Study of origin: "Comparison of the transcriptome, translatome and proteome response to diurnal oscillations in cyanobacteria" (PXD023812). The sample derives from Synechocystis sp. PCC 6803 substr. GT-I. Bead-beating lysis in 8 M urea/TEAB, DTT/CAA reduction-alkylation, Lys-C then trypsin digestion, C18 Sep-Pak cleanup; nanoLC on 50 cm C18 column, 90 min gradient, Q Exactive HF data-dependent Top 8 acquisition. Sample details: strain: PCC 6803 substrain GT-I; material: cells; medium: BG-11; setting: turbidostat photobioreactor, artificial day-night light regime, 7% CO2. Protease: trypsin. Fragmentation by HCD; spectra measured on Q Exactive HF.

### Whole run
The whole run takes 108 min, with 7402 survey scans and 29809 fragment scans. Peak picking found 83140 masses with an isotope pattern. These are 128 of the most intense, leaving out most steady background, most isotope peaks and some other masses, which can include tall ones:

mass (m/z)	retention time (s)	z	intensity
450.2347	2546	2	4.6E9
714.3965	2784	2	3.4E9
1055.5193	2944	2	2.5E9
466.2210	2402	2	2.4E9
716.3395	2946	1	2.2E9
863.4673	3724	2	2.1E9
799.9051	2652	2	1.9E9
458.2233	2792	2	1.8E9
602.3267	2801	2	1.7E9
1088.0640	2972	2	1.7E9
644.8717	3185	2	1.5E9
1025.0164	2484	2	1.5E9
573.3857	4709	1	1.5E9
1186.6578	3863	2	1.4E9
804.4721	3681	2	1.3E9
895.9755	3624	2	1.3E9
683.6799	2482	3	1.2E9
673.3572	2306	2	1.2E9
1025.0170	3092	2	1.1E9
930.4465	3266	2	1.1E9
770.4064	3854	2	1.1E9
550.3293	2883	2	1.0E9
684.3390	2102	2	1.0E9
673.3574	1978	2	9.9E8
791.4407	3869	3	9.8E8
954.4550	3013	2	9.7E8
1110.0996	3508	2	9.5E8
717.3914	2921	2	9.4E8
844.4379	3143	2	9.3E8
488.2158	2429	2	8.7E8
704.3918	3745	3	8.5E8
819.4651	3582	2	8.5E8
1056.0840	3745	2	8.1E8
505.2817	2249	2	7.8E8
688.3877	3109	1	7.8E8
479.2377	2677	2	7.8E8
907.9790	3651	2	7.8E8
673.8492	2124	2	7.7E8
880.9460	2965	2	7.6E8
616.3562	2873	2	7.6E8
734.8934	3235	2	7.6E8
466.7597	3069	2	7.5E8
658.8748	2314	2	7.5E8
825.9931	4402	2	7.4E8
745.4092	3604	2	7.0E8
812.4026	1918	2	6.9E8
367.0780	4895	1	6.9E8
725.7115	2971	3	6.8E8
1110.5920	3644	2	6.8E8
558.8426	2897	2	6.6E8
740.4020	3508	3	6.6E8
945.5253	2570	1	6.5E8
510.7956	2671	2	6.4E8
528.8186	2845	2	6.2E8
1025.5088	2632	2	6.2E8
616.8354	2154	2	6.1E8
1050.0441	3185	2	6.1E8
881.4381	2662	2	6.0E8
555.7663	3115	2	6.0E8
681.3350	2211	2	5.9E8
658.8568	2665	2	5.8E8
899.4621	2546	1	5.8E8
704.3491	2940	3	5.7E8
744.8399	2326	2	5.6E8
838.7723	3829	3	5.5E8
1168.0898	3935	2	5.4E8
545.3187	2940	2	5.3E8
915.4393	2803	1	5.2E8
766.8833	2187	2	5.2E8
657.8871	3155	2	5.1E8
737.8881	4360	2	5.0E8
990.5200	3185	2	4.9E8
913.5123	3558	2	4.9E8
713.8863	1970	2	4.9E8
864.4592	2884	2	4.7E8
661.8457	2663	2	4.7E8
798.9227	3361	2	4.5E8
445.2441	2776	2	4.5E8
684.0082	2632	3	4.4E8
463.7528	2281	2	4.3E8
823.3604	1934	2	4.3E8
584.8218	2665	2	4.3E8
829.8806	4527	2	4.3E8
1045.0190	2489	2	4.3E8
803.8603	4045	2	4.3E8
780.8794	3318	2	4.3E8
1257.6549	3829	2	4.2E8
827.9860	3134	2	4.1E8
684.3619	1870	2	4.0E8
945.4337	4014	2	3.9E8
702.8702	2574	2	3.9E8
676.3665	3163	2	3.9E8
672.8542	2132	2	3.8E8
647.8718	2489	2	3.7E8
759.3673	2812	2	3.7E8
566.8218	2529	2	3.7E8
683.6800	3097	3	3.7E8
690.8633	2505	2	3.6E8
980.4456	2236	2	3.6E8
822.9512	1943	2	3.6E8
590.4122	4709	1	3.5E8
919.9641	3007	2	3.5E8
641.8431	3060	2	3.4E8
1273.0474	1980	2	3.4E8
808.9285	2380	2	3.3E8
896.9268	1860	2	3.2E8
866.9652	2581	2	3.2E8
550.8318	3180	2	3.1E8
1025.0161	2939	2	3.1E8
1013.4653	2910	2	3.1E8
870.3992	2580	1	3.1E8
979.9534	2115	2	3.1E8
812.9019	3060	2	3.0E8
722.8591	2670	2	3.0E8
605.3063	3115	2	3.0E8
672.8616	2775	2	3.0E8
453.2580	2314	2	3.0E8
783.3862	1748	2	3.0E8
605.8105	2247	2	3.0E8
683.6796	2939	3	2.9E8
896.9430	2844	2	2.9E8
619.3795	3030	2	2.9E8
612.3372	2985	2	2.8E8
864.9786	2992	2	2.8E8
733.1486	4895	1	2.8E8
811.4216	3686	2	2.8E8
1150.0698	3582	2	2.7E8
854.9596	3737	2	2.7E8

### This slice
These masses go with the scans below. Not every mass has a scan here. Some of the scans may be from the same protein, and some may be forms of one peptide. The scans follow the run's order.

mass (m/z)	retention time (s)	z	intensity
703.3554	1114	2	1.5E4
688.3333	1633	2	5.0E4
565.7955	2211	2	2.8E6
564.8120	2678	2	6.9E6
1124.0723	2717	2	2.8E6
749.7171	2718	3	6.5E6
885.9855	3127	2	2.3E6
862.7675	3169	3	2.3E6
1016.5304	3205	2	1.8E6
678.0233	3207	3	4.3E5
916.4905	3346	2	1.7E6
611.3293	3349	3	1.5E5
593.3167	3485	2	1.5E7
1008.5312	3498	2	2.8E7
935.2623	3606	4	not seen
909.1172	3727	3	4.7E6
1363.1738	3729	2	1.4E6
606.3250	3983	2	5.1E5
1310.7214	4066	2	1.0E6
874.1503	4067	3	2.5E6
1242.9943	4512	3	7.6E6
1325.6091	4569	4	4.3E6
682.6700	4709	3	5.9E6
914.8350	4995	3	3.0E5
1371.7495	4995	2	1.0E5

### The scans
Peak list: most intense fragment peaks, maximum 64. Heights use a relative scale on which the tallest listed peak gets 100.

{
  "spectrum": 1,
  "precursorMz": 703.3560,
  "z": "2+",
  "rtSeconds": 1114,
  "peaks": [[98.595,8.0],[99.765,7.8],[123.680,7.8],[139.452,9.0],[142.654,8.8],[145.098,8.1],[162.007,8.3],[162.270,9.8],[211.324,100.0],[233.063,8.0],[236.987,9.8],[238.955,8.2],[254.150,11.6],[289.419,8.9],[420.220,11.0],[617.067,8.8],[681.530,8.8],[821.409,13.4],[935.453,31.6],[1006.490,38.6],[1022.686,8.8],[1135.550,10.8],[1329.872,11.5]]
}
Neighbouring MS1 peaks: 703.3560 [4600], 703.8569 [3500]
Top hit: ATVQANQSSVSASR
Confidence in the match: 0.90
Labelled peaks: y4 (420.220), y8 (821.409), y9 (935.453), y10 (1006.490), b3-18 (254.150), a2 (145.098)

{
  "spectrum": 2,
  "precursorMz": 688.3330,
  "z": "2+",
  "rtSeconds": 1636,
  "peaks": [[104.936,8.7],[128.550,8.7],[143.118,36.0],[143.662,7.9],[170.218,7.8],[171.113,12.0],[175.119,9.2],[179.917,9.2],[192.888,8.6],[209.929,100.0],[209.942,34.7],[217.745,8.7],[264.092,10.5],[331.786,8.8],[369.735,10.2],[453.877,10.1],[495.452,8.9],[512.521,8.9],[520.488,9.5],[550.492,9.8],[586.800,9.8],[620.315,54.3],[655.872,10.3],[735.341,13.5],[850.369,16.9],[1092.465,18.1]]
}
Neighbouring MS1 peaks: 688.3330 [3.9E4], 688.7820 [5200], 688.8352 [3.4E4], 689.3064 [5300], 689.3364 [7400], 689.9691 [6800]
Top hit: AVINQDDPYGQR
Confidence in the match: 0.99
Labelled peaks: y1 (175.119), y5 (620.315), y6 (735.341), y7 (850.369), y9 (1092.465), b2 (171.113), a2 (143.118)

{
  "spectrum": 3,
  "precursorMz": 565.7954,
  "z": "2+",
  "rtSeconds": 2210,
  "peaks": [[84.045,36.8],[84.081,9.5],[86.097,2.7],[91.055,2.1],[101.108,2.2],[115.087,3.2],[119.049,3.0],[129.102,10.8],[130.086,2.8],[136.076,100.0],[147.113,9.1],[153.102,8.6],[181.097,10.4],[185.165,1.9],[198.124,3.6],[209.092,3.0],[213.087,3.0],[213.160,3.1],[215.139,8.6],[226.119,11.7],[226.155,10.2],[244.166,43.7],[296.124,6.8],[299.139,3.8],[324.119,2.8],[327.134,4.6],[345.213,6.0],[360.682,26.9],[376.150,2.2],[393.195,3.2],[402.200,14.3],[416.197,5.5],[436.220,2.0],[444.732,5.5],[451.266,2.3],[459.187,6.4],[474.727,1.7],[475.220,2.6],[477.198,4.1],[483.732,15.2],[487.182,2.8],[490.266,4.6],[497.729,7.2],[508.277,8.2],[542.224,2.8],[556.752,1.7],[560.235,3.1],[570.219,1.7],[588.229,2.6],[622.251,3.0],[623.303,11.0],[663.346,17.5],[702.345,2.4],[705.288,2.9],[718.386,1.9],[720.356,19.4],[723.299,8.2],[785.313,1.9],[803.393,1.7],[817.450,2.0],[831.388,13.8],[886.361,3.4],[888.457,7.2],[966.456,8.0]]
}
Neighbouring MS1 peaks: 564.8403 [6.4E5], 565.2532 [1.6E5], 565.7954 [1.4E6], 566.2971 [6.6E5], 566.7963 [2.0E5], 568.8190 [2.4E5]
Top hit: EIPQPDYLR
Confidence in the match: 0.90
Labelled peaks: y3 (451.266), y5 (663.346), y7 (888.457), y7(2+) (444.732), y7-17(2+) (436.220), a2 (215.139), internal PDY (376.150), immonium E-18 (84.045), immonium L/I (86.097), immonium Y (136.076)

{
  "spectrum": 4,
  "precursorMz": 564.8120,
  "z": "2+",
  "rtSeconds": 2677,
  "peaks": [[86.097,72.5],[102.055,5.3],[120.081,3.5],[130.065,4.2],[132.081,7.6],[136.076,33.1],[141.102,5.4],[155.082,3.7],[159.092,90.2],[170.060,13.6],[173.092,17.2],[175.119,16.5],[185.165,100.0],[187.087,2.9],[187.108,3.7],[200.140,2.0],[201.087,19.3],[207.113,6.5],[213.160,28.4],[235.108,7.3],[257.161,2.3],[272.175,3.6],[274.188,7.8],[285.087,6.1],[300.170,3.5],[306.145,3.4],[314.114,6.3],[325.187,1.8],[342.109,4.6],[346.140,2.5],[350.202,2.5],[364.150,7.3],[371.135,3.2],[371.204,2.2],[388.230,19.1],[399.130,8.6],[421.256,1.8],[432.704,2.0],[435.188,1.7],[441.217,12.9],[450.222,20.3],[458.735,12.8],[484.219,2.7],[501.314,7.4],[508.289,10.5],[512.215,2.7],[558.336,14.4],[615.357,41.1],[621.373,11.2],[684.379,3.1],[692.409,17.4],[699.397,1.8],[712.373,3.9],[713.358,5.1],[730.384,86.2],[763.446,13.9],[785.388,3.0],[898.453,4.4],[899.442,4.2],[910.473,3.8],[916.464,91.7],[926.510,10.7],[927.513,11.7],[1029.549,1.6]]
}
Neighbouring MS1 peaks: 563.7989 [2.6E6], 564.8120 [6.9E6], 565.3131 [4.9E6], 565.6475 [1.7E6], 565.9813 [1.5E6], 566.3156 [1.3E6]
Top hit: VIWN(deam)GGLNVR
Confidence in the match: 0.99
Labelled peaks: y1 (175.119), y2 (274.188), y3 (388.230), y4 (501.314), y5 (558.336), y6 (615.357), y7 (730.384), y8 (916.464), y8(2+) (458.735), y9 (1029.549), b2 (213.160), y2-17 (257.161), y3-17 (371.204), y7-17 (713.358), y8-17 (899.442), y8-17(2+) (450.222), a2 (185.165), internal IW-28 (272.175), internal IW (300.170), immonium L/I (86.097), immonium W (159.092)

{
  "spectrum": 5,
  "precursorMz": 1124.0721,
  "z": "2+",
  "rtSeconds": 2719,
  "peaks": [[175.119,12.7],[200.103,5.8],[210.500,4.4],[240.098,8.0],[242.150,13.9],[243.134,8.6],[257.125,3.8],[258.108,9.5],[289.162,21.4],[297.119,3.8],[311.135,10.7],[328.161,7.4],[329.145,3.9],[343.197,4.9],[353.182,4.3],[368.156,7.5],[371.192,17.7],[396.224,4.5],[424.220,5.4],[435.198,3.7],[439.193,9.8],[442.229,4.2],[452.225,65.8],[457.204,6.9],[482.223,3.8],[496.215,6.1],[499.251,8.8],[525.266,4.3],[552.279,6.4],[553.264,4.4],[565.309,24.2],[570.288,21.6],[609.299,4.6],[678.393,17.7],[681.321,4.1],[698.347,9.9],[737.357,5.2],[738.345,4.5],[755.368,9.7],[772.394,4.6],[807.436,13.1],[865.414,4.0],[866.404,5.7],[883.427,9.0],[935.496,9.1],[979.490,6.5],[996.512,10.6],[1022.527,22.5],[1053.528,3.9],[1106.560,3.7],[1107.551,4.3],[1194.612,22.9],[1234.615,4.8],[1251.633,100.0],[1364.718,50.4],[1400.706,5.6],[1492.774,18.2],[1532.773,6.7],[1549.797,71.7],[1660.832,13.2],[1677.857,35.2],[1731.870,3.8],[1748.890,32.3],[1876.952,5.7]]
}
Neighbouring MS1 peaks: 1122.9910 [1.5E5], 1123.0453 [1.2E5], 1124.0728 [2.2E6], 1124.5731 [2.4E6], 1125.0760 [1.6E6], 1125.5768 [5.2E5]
Top hit: GAIEQAQGQLGATSQELIYNR
Confidence in the match: 0.99
Labelled peaks: y1 (175.119), y2 (289.162), y3 (452.225), y4 (565.309), y5 (678.393), y6 (807.436), y7 (935.496), y8 (1022.527), y10 (1194.612), y11 (1251.633), y12 (1364.718), y13 (1492.774), y14 (1549.797), y15 (1677.857), y16 (1748.890), y17 (1876.952), b3 (242.150), b4 (371.192), b5 (499.251), b6 (570.288), b7 (698.347), b8 (755.368), b9 (883.427), b10 (996.512), b11 (1053.528), y3-17 (435.198), y11-17 (1234.615), y14-17 (1532.773), y15-17 (1660.832), y16-17 (1731.870), b4-18 (353.182), b5-17 (482.223), b6-18 (552.279), b6-17 (553.264), b7-17 (681.321), b8-18 (737.357), b8-17 (738.345), b9-18 (865.414), b9-17 (866.404), b10-17 (979.490), b12-18 (1106.560), b12-17 (1107.551), a4 (343.197), internal QA (200.103), internal EQ-18 (240.098), internal IE (243.134), internal AQG (257.125), internal EQ (258.108), internal EQA-18 (311.135), internal QAQ (328.161), internal EQA (329.145), internal AIEQ (442.229), internal EQAQ (457.204)

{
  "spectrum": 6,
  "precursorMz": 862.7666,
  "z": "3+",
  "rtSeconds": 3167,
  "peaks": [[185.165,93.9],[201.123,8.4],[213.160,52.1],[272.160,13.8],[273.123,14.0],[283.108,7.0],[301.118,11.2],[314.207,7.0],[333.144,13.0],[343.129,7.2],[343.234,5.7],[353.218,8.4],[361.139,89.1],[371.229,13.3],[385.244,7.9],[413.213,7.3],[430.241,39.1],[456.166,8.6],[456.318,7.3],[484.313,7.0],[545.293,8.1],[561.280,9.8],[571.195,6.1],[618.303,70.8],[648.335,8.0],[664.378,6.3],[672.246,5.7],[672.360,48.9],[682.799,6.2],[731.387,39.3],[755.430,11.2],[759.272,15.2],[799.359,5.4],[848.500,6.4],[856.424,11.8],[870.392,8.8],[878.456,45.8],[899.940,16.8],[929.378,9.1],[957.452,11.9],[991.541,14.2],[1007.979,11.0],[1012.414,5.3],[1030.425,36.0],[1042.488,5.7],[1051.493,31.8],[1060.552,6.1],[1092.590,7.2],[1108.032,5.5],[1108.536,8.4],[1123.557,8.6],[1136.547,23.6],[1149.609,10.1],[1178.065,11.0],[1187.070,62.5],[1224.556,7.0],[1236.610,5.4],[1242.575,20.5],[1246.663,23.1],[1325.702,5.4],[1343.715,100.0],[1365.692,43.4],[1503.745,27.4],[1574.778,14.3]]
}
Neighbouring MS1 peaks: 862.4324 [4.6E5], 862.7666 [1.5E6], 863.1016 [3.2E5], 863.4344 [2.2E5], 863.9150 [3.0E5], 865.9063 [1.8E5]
Top hit: IVTGLSTN(deam)SHAC(cam)PPGTLFIGMPGTR with an M+1 precursor
Confidence in the match: 0.90
Labelled peaks: y4 (430.241), y5 (561.280), y6 (618.303), y7 (731.387), y8 (878.456), y9 (991.541), y10 (1092.590), y11 (1149.609), y12 (1246.663), y13 (1343.715), y13(2+) (672.360), y14 (1503.745), y15 (1574.778), y16(2+) (856.424), y17(2+) (899.940), y18(2+) (957.452), y19(2+) (1007.979), y20(2+) (1051.493), y21(2+) (1108.032), y22(2+) (1136.547), y23(2+) (1187.070), y24(2+) (1236.610), b2 (213.160), b3 (314.207), b4 (371.229), b5 (484.313), b12 (1242.575), y4-17 (413.213), y13-18 (1325.702), y20-18(2+) (1042.488), y23-18(2+) (1178.065), b4-18 (353.218), a2 (185.165), a4 (343.234), a5 (456.318), internal VT (201.123), internal TGL (272.160), internal SHAC(cam) (456.166), y21(2+) iso1 (1108.536)

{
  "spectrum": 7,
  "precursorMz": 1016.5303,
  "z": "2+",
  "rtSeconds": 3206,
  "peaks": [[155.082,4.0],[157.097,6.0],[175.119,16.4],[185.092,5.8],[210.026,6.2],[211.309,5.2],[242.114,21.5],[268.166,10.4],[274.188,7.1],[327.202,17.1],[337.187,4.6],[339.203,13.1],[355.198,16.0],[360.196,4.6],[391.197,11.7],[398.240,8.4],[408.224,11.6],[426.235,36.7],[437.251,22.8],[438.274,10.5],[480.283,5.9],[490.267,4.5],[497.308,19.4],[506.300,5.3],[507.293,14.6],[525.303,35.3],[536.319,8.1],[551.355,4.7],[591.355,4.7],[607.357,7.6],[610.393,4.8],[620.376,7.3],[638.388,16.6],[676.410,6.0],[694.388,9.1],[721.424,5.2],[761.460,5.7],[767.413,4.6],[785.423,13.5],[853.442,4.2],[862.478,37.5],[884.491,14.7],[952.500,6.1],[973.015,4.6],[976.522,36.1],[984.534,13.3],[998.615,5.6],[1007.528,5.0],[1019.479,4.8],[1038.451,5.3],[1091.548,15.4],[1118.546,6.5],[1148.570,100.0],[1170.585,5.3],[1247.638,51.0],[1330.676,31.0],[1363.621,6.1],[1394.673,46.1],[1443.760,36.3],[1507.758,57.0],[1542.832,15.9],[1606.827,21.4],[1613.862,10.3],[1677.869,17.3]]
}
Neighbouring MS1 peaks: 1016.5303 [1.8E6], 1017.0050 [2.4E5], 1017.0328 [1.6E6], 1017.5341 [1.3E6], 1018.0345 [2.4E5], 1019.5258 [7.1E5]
Top hit: SPGLAVLM(ox)VGDNPASAVYVR
Confidence in the match: 0.99
Labelled peaks: y1 (175.119), y2 (274.188), y3 (437.251), y4 (536.319), y5 (607.357), y6 (694.388), y8 (862.478), y9 (976.522), y10 (1091.548), y11 (1148.570), y12 (1247.638), y13 (1394.673), y14 (1507.758), y15 (1606.827), y16 (1677.869), y19(2+) (973.015), b2 (185.092), b3 (242.114), b4 (355.198), b5 (426.235), b6 (525.303), b7 (638.388), b8 (785.423), b9 (884.491), b12 (1170.585), y13-64 (1330.676), y14-64 (1443.760), y15-64 (1542.832), y16-64 (1613.862), b4-18 (337.187), b5-18 (408.224), b6-18 (507.293), b7-18 (620.376), b8-64 (721.424), b8-18 (767.413), a2 (157.097), a4 (327.202), a5 (398.240), a6 (497.308), a7 (610.393), parent-64(2+) (984.534), parent-18(2+) (1007.528), internal PG (155.082), internal PGL (268.166), internal PGLA (339.203), internal VLM(ox) (360.196), internal PGLAV (438.274), internal PGLAVL (551.355)

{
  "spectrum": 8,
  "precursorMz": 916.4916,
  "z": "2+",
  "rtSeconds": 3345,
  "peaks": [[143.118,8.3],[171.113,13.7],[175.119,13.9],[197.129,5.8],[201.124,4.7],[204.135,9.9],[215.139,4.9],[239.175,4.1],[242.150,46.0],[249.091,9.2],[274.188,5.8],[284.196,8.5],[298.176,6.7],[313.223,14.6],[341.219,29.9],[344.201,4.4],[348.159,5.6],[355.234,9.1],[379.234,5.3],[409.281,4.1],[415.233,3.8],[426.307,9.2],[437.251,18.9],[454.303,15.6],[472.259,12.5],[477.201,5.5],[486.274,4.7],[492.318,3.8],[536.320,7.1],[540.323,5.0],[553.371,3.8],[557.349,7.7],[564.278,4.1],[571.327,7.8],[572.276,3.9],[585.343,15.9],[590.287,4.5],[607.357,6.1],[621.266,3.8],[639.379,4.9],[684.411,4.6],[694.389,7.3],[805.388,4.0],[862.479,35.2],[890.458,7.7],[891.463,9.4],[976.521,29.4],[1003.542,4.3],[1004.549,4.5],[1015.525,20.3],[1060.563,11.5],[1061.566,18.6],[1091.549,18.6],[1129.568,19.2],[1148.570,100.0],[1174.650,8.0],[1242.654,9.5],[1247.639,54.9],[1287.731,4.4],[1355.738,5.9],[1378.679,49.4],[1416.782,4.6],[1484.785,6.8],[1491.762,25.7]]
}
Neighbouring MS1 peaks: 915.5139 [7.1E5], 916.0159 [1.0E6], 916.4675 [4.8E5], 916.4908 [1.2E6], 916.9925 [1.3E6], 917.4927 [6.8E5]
Compared with scan 7, the neutral mass is about 200.08 Da lighter. The peaks in common include scan 7's y4, y5, y6, y8, y9, y10, y11 and y12. Shifted by that mass: that scan's b8 to 585.343 (b6 here), b9 to 684.411 (b7 here).
Top hit: GLAVLMVGDNPASAVYVR
Confidence in the match: 0.99
Labelled peaks: y1 (175.119), y2 (274.188), y3 (437.251), y4 (536.320), y5 (607.357), y6 (694.389), y8 (862.479), y9 (976.521), y10 (1091.549), y11 (1148.570), y12 (1247.639), y13 (1378.679), y14 (1491.762), b2 (171.113), b3 (242.150), b4 (341.219), b5 (454.303), b6 (585.343), b7 (684.411), a2 (143.118), a4 (313.223), a5 (426.307), a6 (557.349), internal LAV (284.196), internal VLM (344.201)

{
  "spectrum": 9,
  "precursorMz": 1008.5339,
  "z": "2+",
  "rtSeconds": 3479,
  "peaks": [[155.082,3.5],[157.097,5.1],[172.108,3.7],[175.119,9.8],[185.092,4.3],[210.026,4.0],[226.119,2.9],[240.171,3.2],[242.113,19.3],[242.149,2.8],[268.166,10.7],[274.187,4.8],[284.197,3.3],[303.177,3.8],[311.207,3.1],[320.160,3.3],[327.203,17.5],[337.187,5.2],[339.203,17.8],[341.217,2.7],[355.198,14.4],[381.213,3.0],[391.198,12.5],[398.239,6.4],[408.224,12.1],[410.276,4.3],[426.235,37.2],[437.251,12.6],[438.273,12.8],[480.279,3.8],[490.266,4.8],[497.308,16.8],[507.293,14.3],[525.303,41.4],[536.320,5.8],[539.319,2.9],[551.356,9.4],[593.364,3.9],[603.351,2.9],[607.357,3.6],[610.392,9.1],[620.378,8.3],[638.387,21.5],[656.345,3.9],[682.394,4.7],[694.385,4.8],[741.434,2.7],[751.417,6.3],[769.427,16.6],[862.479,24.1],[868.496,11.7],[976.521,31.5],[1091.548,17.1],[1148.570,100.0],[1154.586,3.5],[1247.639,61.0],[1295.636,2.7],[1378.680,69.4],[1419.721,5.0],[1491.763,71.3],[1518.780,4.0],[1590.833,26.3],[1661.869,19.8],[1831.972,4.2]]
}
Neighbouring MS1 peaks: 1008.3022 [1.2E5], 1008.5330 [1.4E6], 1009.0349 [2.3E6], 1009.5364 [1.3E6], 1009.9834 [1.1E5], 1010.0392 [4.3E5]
Against scan 7, the neutral mass is about 15.99 Da lighter. Shared peaks include scan 7's y4, y5, y6, y8, y9, y10, y11 and y12. Shifted by that mass: that scan's b8 to 769.427, b9 to 868.496, b12 to 1154.586, y13 to 1378.680, y14 to 1491.763.
Top hit: SPGLAVLMVGDNPASAVYVR
Confidence in the match: 0.99
Labelled peaks: y1 (175.119), y2 (274.187), y3 (437.251), y4 (536.320), y5 (607.357), y6 (694.385), y8 (862.479), y9 (976.521), y10 (1091.548), y11 (1148.570), y12 (1247.639), y13 (1378.680), y14 (1491.763), y15 (1590.833), y16 (1661.869), y18 (1831.972), b2 (185.092), b3 (242.113), b4 (355.198), b5 (426.235), b6 (525.303), b7 (638.387), b8 (769.427), b9 (868.496), b12 (1154.586), b4-18 (337.187), b5-18 (408.224), b6-18 (507.293), b7-18 (620.378), b8-18 (751.417), a2 (157.097), a4 (327.203), a5 (398.239), a6 (497.308), a7 (610.392), a8 (741.434), internal PG (155.082), internal GLA (242.149), internal PGL (268.166), internal LAV (284.197), internal PGLA (339.203), internal GLAV (341.217), internal PGLAV (438.273), internal PGLAVL (551.356)

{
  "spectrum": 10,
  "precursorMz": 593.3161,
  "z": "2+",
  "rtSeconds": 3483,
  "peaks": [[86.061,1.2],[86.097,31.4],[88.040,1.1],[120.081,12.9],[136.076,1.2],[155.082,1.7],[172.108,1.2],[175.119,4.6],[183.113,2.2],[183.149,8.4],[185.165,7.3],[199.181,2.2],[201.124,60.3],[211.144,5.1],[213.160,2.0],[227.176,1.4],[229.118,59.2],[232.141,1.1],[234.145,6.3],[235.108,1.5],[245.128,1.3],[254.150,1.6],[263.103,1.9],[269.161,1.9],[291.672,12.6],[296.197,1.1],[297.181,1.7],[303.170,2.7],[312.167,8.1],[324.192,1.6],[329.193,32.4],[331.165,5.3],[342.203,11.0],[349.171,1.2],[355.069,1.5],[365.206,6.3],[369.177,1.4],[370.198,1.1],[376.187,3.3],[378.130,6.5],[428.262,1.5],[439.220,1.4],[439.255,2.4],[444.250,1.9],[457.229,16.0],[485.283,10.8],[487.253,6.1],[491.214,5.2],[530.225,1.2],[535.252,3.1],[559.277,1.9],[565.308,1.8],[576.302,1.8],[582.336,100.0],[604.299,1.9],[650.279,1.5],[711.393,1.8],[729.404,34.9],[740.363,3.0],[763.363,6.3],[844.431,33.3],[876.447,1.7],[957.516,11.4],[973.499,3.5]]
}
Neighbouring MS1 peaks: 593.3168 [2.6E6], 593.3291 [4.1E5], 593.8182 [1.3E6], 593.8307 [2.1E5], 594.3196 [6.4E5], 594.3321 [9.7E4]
Top hit: DLLDFPGVPGR
Confidence in the match: 0.99
Labelled peaks: y1 (175.119), y2 (232.141), y3 (329.193), y4 (428.262), y5 (485.283), y6 (582.336), y6(2+) (291.672), y7 (729.404), y7(2+) (365.206), y8 (844.431), y9 (957.516), b2 (229.118), b3 (342.203), b4 (457.229), b5 (604.299), y3-17 (312.167), y6-17 (565.308), b3-18 (324.192), b4-18 (439.220), b7-18 (740.363), a1 (88.040), a2 (201.124), a5 (576.302), internal PG (155.082), internal LL-28 (199.181), internal LL (227.176), internal DF-28 (235.108), internal FP (245.128), internal PGV (254.150), internal DF (263.103), internal LDF (376.187), immonium L/I (86.097), immonium F (120.081)

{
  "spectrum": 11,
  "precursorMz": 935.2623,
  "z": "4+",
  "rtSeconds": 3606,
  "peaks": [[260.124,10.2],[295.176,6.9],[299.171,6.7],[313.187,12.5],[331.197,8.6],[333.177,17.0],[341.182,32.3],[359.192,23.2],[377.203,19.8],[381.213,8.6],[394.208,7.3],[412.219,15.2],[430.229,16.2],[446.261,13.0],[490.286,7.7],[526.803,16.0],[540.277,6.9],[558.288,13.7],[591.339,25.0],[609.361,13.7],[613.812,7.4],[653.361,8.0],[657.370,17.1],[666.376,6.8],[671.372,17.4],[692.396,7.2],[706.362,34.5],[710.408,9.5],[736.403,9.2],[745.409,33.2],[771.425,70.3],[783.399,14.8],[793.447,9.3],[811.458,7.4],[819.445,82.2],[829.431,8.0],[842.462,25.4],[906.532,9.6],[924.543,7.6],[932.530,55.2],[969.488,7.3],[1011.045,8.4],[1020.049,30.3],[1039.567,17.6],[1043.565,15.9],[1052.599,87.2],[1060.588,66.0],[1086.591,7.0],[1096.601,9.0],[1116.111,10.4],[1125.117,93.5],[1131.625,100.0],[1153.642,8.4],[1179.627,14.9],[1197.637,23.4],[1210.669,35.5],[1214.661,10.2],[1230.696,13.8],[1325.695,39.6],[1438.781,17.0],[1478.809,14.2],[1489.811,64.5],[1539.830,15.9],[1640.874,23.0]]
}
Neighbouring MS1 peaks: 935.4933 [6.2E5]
Top hit: unassigned

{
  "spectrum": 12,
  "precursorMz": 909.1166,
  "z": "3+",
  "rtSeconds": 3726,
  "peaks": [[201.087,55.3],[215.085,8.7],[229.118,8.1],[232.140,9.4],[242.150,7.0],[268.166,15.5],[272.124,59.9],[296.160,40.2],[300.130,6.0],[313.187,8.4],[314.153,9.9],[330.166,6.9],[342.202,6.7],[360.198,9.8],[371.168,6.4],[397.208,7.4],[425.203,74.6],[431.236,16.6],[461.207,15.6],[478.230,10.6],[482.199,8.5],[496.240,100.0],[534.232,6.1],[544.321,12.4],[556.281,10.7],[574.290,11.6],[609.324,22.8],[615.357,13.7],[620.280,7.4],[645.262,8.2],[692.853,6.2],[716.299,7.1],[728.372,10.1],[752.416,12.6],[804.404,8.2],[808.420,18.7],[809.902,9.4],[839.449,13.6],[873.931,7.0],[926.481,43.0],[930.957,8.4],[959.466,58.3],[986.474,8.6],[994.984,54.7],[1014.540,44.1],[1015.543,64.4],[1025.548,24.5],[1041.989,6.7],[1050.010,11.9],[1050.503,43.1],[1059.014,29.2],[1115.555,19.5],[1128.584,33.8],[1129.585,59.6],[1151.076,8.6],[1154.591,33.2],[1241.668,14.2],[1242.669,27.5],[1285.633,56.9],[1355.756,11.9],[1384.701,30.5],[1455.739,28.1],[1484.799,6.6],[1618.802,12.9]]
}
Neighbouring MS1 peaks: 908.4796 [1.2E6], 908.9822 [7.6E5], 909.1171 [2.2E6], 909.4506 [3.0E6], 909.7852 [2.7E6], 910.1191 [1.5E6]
Top hit: (pyro)-QLAEALQAGNQYAVMEVSSHALAQGR
Confidence in the match: 0.99
Labelled peaks: y2 (232.140), y3 (360.198), y4 (431.236), y5 (544.321), y6 (615.357), y7 (752.416), y8 (839.449), y9 (926.481), y10 (1025.548), y11 (1154.591), y12 (1285.633), y13 (1384.701), y13(2+) (692.853), y14 (1455.739), y14(2+) (728.372), y15 (1618.802), y15(2+) (809.902), y16(2+) (873.931), y17(2+) (930.957), y18(2+) (959.466), y19(2+) (994.984), y20(2+) (1059.014), y21(2+) (1115.555), y22(2+) (1151.076), b3 (296.160), b4 (425.203), b5 (496.240), b6 (609.324), b8 (808.420), y19-17(2+) (986.474), y20-18(2+) (1050.010), y20-17(2+) (1050.503), b5-18 (478.230), a3 (268.166), a4 (397.208), internal AE (201.087), internal EV (229.118), internal LQ (242.150), internal AEA (272.124), internal GNQ (300.130), internal ALQ (313.187), internal QAGN (371.168)
Further peaks fit a co-eluting peptide: MTVELINPIAIEQGMR [z=2] - b4 (461.207), b5 (574.290), y5 (620.280), y7 (804.404), y9 (1014.540), y10 (1128.584), y11 (1241.668)

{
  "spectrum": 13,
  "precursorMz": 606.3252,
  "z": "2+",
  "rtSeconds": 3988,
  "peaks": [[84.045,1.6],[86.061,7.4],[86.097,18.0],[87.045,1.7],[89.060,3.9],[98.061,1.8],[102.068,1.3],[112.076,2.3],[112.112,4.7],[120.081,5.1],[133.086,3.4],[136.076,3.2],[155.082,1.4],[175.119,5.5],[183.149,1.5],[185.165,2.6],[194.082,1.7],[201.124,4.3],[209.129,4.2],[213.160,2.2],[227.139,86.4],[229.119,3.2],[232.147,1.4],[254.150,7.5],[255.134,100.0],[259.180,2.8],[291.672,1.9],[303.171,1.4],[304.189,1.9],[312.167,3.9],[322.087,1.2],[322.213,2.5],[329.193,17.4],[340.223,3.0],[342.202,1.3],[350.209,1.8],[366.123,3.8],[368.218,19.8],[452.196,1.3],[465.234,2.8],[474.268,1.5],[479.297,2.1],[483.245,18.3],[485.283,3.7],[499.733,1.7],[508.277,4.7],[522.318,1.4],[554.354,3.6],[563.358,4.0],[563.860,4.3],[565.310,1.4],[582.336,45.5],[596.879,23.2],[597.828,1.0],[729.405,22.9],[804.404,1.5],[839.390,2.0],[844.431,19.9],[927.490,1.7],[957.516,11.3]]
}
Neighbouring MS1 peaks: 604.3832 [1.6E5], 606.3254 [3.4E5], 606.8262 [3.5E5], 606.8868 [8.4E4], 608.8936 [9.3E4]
Relative to scan 10, this peptide measures about 26.02 Da heavier. The peaks in common include that scan's y1, y3, y5, y6, y6(2+), y7, y8 and y9. Moved by the same mass: scan 10's b2 to 255.134, b3 to 368.218, b4 to 483.245.
Top hit: (+26)-DLLDFPGVPGR
Confidence in the match: 0.85
Other possibilities: other (prob. 0.15)
Labelled peaks: y1 (175.119), y3 (329.193), y5 (485.283), y6 (582.336), y6(2+) (291.672), y7 (729.405), y8 (844.431), y9 (957.516), b2 (255.134), b3 (368.218), b4 (483.245), y3-17 (312.167), y6-17 (565.310), b3-18 (350.209), b4-18 (465.234), a2 (227.139), a3 (340.223), internal PG (155.082), internal LD-28 (201.124), internal LD (229.119), internal PGV (254.150), internal LLD (342.202), immonium L/I (86.097), immonium F (120.081)

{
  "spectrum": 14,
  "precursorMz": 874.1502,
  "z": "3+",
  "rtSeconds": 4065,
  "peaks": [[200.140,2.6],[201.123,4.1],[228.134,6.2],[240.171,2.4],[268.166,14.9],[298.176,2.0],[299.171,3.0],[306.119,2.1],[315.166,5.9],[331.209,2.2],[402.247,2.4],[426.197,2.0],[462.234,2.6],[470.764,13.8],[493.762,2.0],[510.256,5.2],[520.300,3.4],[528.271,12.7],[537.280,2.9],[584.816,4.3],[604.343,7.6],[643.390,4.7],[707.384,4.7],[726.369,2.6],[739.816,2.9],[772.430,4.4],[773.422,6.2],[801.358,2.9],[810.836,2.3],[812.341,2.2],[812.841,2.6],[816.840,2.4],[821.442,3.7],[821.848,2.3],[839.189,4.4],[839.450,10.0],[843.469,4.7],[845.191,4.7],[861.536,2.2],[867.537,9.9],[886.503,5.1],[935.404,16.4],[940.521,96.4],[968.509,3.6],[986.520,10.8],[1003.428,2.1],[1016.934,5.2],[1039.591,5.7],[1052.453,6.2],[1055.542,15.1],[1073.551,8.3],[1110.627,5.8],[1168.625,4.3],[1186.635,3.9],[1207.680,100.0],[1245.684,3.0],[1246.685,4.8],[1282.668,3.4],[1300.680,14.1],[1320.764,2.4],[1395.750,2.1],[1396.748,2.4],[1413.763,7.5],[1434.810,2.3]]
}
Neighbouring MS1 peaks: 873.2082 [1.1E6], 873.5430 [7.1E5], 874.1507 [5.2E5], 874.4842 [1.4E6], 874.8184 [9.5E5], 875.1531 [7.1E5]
Top hit: SPLTEPTLFSINIPAVPAEQIAGVR
Confidence in the match: 0.95
Labelled peaks: y3 (331.209), y4 (402.247), y6 (643.390), y7 (772.430), y8 (843.469), y9 (940.521), y9(2+) (470.764), y10 (1039.591), y10(2+) (520.300), y11 (1110.627), y12 (1207.680), y12(2+) (604.343), y13 (1320.764), y14 (1434.810), b3 (298.176), b5 (528.271), b7 (726.369), b8 (839.450), b9 (986.520), b10 (1073.551), b11 (1186.635), b12 (1300.680), b13 (1413.763), b5-18 (510.256), b8-18 (821.442), b9-18 (968.509), b10-18 (1055.542), b11-18 (1168.625), b12-18 (1282.668), b13-18 (1395.750), b13-17 (1396.748), internal IN-28 (200.140), internal SI (201.123), internal IN (228.134), internal PAV (268.166), internal SIN (315.166), internal PAEQ (426.197), internal FSIN (462.234)

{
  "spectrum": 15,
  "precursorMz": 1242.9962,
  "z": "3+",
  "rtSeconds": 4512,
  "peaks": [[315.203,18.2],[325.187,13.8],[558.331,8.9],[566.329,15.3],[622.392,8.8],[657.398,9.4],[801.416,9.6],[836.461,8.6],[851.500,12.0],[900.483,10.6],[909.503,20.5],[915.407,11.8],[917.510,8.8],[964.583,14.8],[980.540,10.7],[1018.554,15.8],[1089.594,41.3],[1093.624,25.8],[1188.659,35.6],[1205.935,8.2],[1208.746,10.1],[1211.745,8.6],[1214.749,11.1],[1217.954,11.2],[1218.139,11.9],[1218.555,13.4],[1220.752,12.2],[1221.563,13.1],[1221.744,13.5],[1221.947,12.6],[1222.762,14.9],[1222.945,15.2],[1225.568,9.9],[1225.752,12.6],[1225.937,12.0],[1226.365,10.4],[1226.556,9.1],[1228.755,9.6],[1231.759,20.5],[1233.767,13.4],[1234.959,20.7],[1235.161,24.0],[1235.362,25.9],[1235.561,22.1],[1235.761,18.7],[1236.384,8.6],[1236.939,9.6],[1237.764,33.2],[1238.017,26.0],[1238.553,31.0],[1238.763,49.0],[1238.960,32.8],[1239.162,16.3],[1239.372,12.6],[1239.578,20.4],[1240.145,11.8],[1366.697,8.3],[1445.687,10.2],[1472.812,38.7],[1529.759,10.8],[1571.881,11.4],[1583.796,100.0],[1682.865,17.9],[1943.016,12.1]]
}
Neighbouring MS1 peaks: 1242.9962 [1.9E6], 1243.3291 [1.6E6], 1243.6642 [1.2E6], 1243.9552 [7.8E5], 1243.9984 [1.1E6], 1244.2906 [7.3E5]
Top hit: AIPVQLQTLEPSSVVDSNEFVGNLVATNFVELAPK with an M+1 precursor
Confidence in the match: 0.90
Labelled peaks: y3 (315.203), y8 (917.510), y9 (1018.554), y10 (1089.594), y11 (1188.659), y14 (1472.812), y15 (1571.881), b6 (622.392), b8 (851.500), b9 (964.583), b10 (1093.624), y8-17 (900.483), internal PVQ (325.187), internal PVQLQ (566.329)

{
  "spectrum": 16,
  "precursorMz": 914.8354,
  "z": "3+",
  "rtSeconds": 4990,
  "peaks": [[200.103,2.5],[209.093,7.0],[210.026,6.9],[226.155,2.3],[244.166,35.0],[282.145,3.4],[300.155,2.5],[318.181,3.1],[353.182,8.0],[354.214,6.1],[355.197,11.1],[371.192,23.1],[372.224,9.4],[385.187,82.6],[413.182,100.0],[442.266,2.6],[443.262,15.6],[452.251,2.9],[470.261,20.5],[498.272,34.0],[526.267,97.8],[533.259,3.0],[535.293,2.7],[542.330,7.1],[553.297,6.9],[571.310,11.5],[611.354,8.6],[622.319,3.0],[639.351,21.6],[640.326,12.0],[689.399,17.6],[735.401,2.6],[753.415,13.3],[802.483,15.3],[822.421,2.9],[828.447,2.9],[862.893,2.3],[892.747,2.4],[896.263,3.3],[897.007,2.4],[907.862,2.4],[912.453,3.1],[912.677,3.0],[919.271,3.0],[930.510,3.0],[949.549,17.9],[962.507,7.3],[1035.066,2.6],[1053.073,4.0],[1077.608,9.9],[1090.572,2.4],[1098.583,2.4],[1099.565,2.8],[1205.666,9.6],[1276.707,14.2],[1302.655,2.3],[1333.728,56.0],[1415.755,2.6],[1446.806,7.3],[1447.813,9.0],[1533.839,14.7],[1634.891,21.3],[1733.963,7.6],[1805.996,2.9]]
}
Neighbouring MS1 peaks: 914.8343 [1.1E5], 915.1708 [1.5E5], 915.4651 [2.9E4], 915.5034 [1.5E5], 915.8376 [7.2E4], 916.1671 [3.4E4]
Top hit: (pyro)-QPGFLIPTTAVTSIGAQQFIFVAQPK
Confidence in the match: 0.99
Labelled peaks: y2 (244.166), y3 (372.224), y4 (443.262), y5 (542.330), y6 (689.399), y7 (802.483), y8 (949.549), y9 (1077.608), y10 (1205.666), y11 (1276.707), y12 (1333.728), y13 (1446.806), y14 (1533.839), y15 (1634.891), y16 (1733.963), b2 (209.093), b4 (413.182), b5 (526.267), b6 (639.351), y2-18 (226.155), y3-18 (354.214), y3-17 (355.197), b6-17 (622.319), a4 (385.187), a5 (498.272), a6 (611.354), internal AQ (200.103), internal PTT-18 (282.145), internal PTT (300.155), internal GFL (318.181), internal PTTA (371.192), internal PTTAV (470.261), internal PTTAVT (571.310), y13 iso1 (1447.813)

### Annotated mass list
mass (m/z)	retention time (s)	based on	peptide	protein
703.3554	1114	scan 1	ATVQANQSSVSASR	Sll0180 protein (Q55776)
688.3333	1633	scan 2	AVINQDDPYGQR	murE
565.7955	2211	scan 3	EIPQPDYLR	surE
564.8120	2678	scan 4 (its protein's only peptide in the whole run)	VIWN(deam)GGLNVR	Slr1178 protein (P74705) (rests on one peptide)
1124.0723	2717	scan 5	GAIEQAQGQLGATSQELIYNR	Sll0180 protein (Q55776)
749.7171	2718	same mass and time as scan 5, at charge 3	GAIEQAQGQLGATSQELIYNR	Sll0180 protein (Q55776)
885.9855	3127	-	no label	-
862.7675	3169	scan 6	IVTGLSTN(deam)SHAC(cam)PPGTLFIGMPGTR with an M+1 precursor	murE
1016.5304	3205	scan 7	SPGLAVLM(ox)VGDNPASAVYVR	folD
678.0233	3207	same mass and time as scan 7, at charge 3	SPGLAVLM(ox)VGDNPASAVYVR	folD
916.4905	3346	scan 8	GLAVLMVGDNPASAVYVR	folD
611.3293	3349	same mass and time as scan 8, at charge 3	GLAVLMVGDNPASAVYVR	folD
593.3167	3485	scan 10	DLLDFPGVPGR	murE
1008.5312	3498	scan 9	SPGLAVLMVGDNPASAVYVR	folD
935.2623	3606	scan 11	no label	-
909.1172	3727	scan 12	(pyro)-QLAEALQAGNQYAVMEVSSHALAQGR	murE
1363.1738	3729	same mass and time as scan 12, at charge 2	(pyro)-QLAEALQAGNQYAVMEVSSHALAQGR	murE
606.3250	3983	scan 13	(+26)-DLLDFPGVPGR	murE
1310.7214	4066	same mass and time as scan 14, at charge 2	SPLTEPTLFSINIPAVPAEQIAGVR	surE
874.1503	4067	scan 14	SPLTEPTLFSINIPAVPAEQIAGVR	surE
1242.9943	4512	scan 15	AIPVQLQTLEPSSVVDSNEFVGNLVATNFVELAPK with an M+1 precursor	Sll0180 protein (Q55776)
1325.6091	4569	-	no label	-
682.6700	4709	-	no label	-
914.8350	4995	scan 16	(pyro)-QPGFLIPTTAVTSIGAQQFIFVAQPK	Sll0180 protein (Q55776)
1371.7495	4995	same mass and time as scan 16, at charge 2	(pyro)-QPGFLIPTTAVTSIGAQQFIFVAQPK	Sll0180 protein (Q55776)

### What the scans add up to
- Scans 1, 5, 15 and 16: 4 peptides of Sll0180 protein (sll0180, Q55776). These scans cover residues 36-70, 224-237, 266-286 and 397-422 of its 501 residues.
- Scans 2, 6, 10, 12 and 13: 4 peptides of UDP-N-acetylmuramoyl-L-alanyl-D-glutamate--2,6-diaminopimelate ligase (murE, Q55469). These scans cover residues 34-58, 178-203, 248-259 and 339-349 of its 505 residues.
- Scans 3 and 14: 2 peptides of 5'-nucleotidase SurE (surE, P74709). These scans cover residues 162-186 and 220-228 of its 275 residues.
- Scans 7, 8 and 9: 2 peptides of Bifunctional protein FolD (folD, Q55626). These scans cover residues 38-57 of its 294 residues.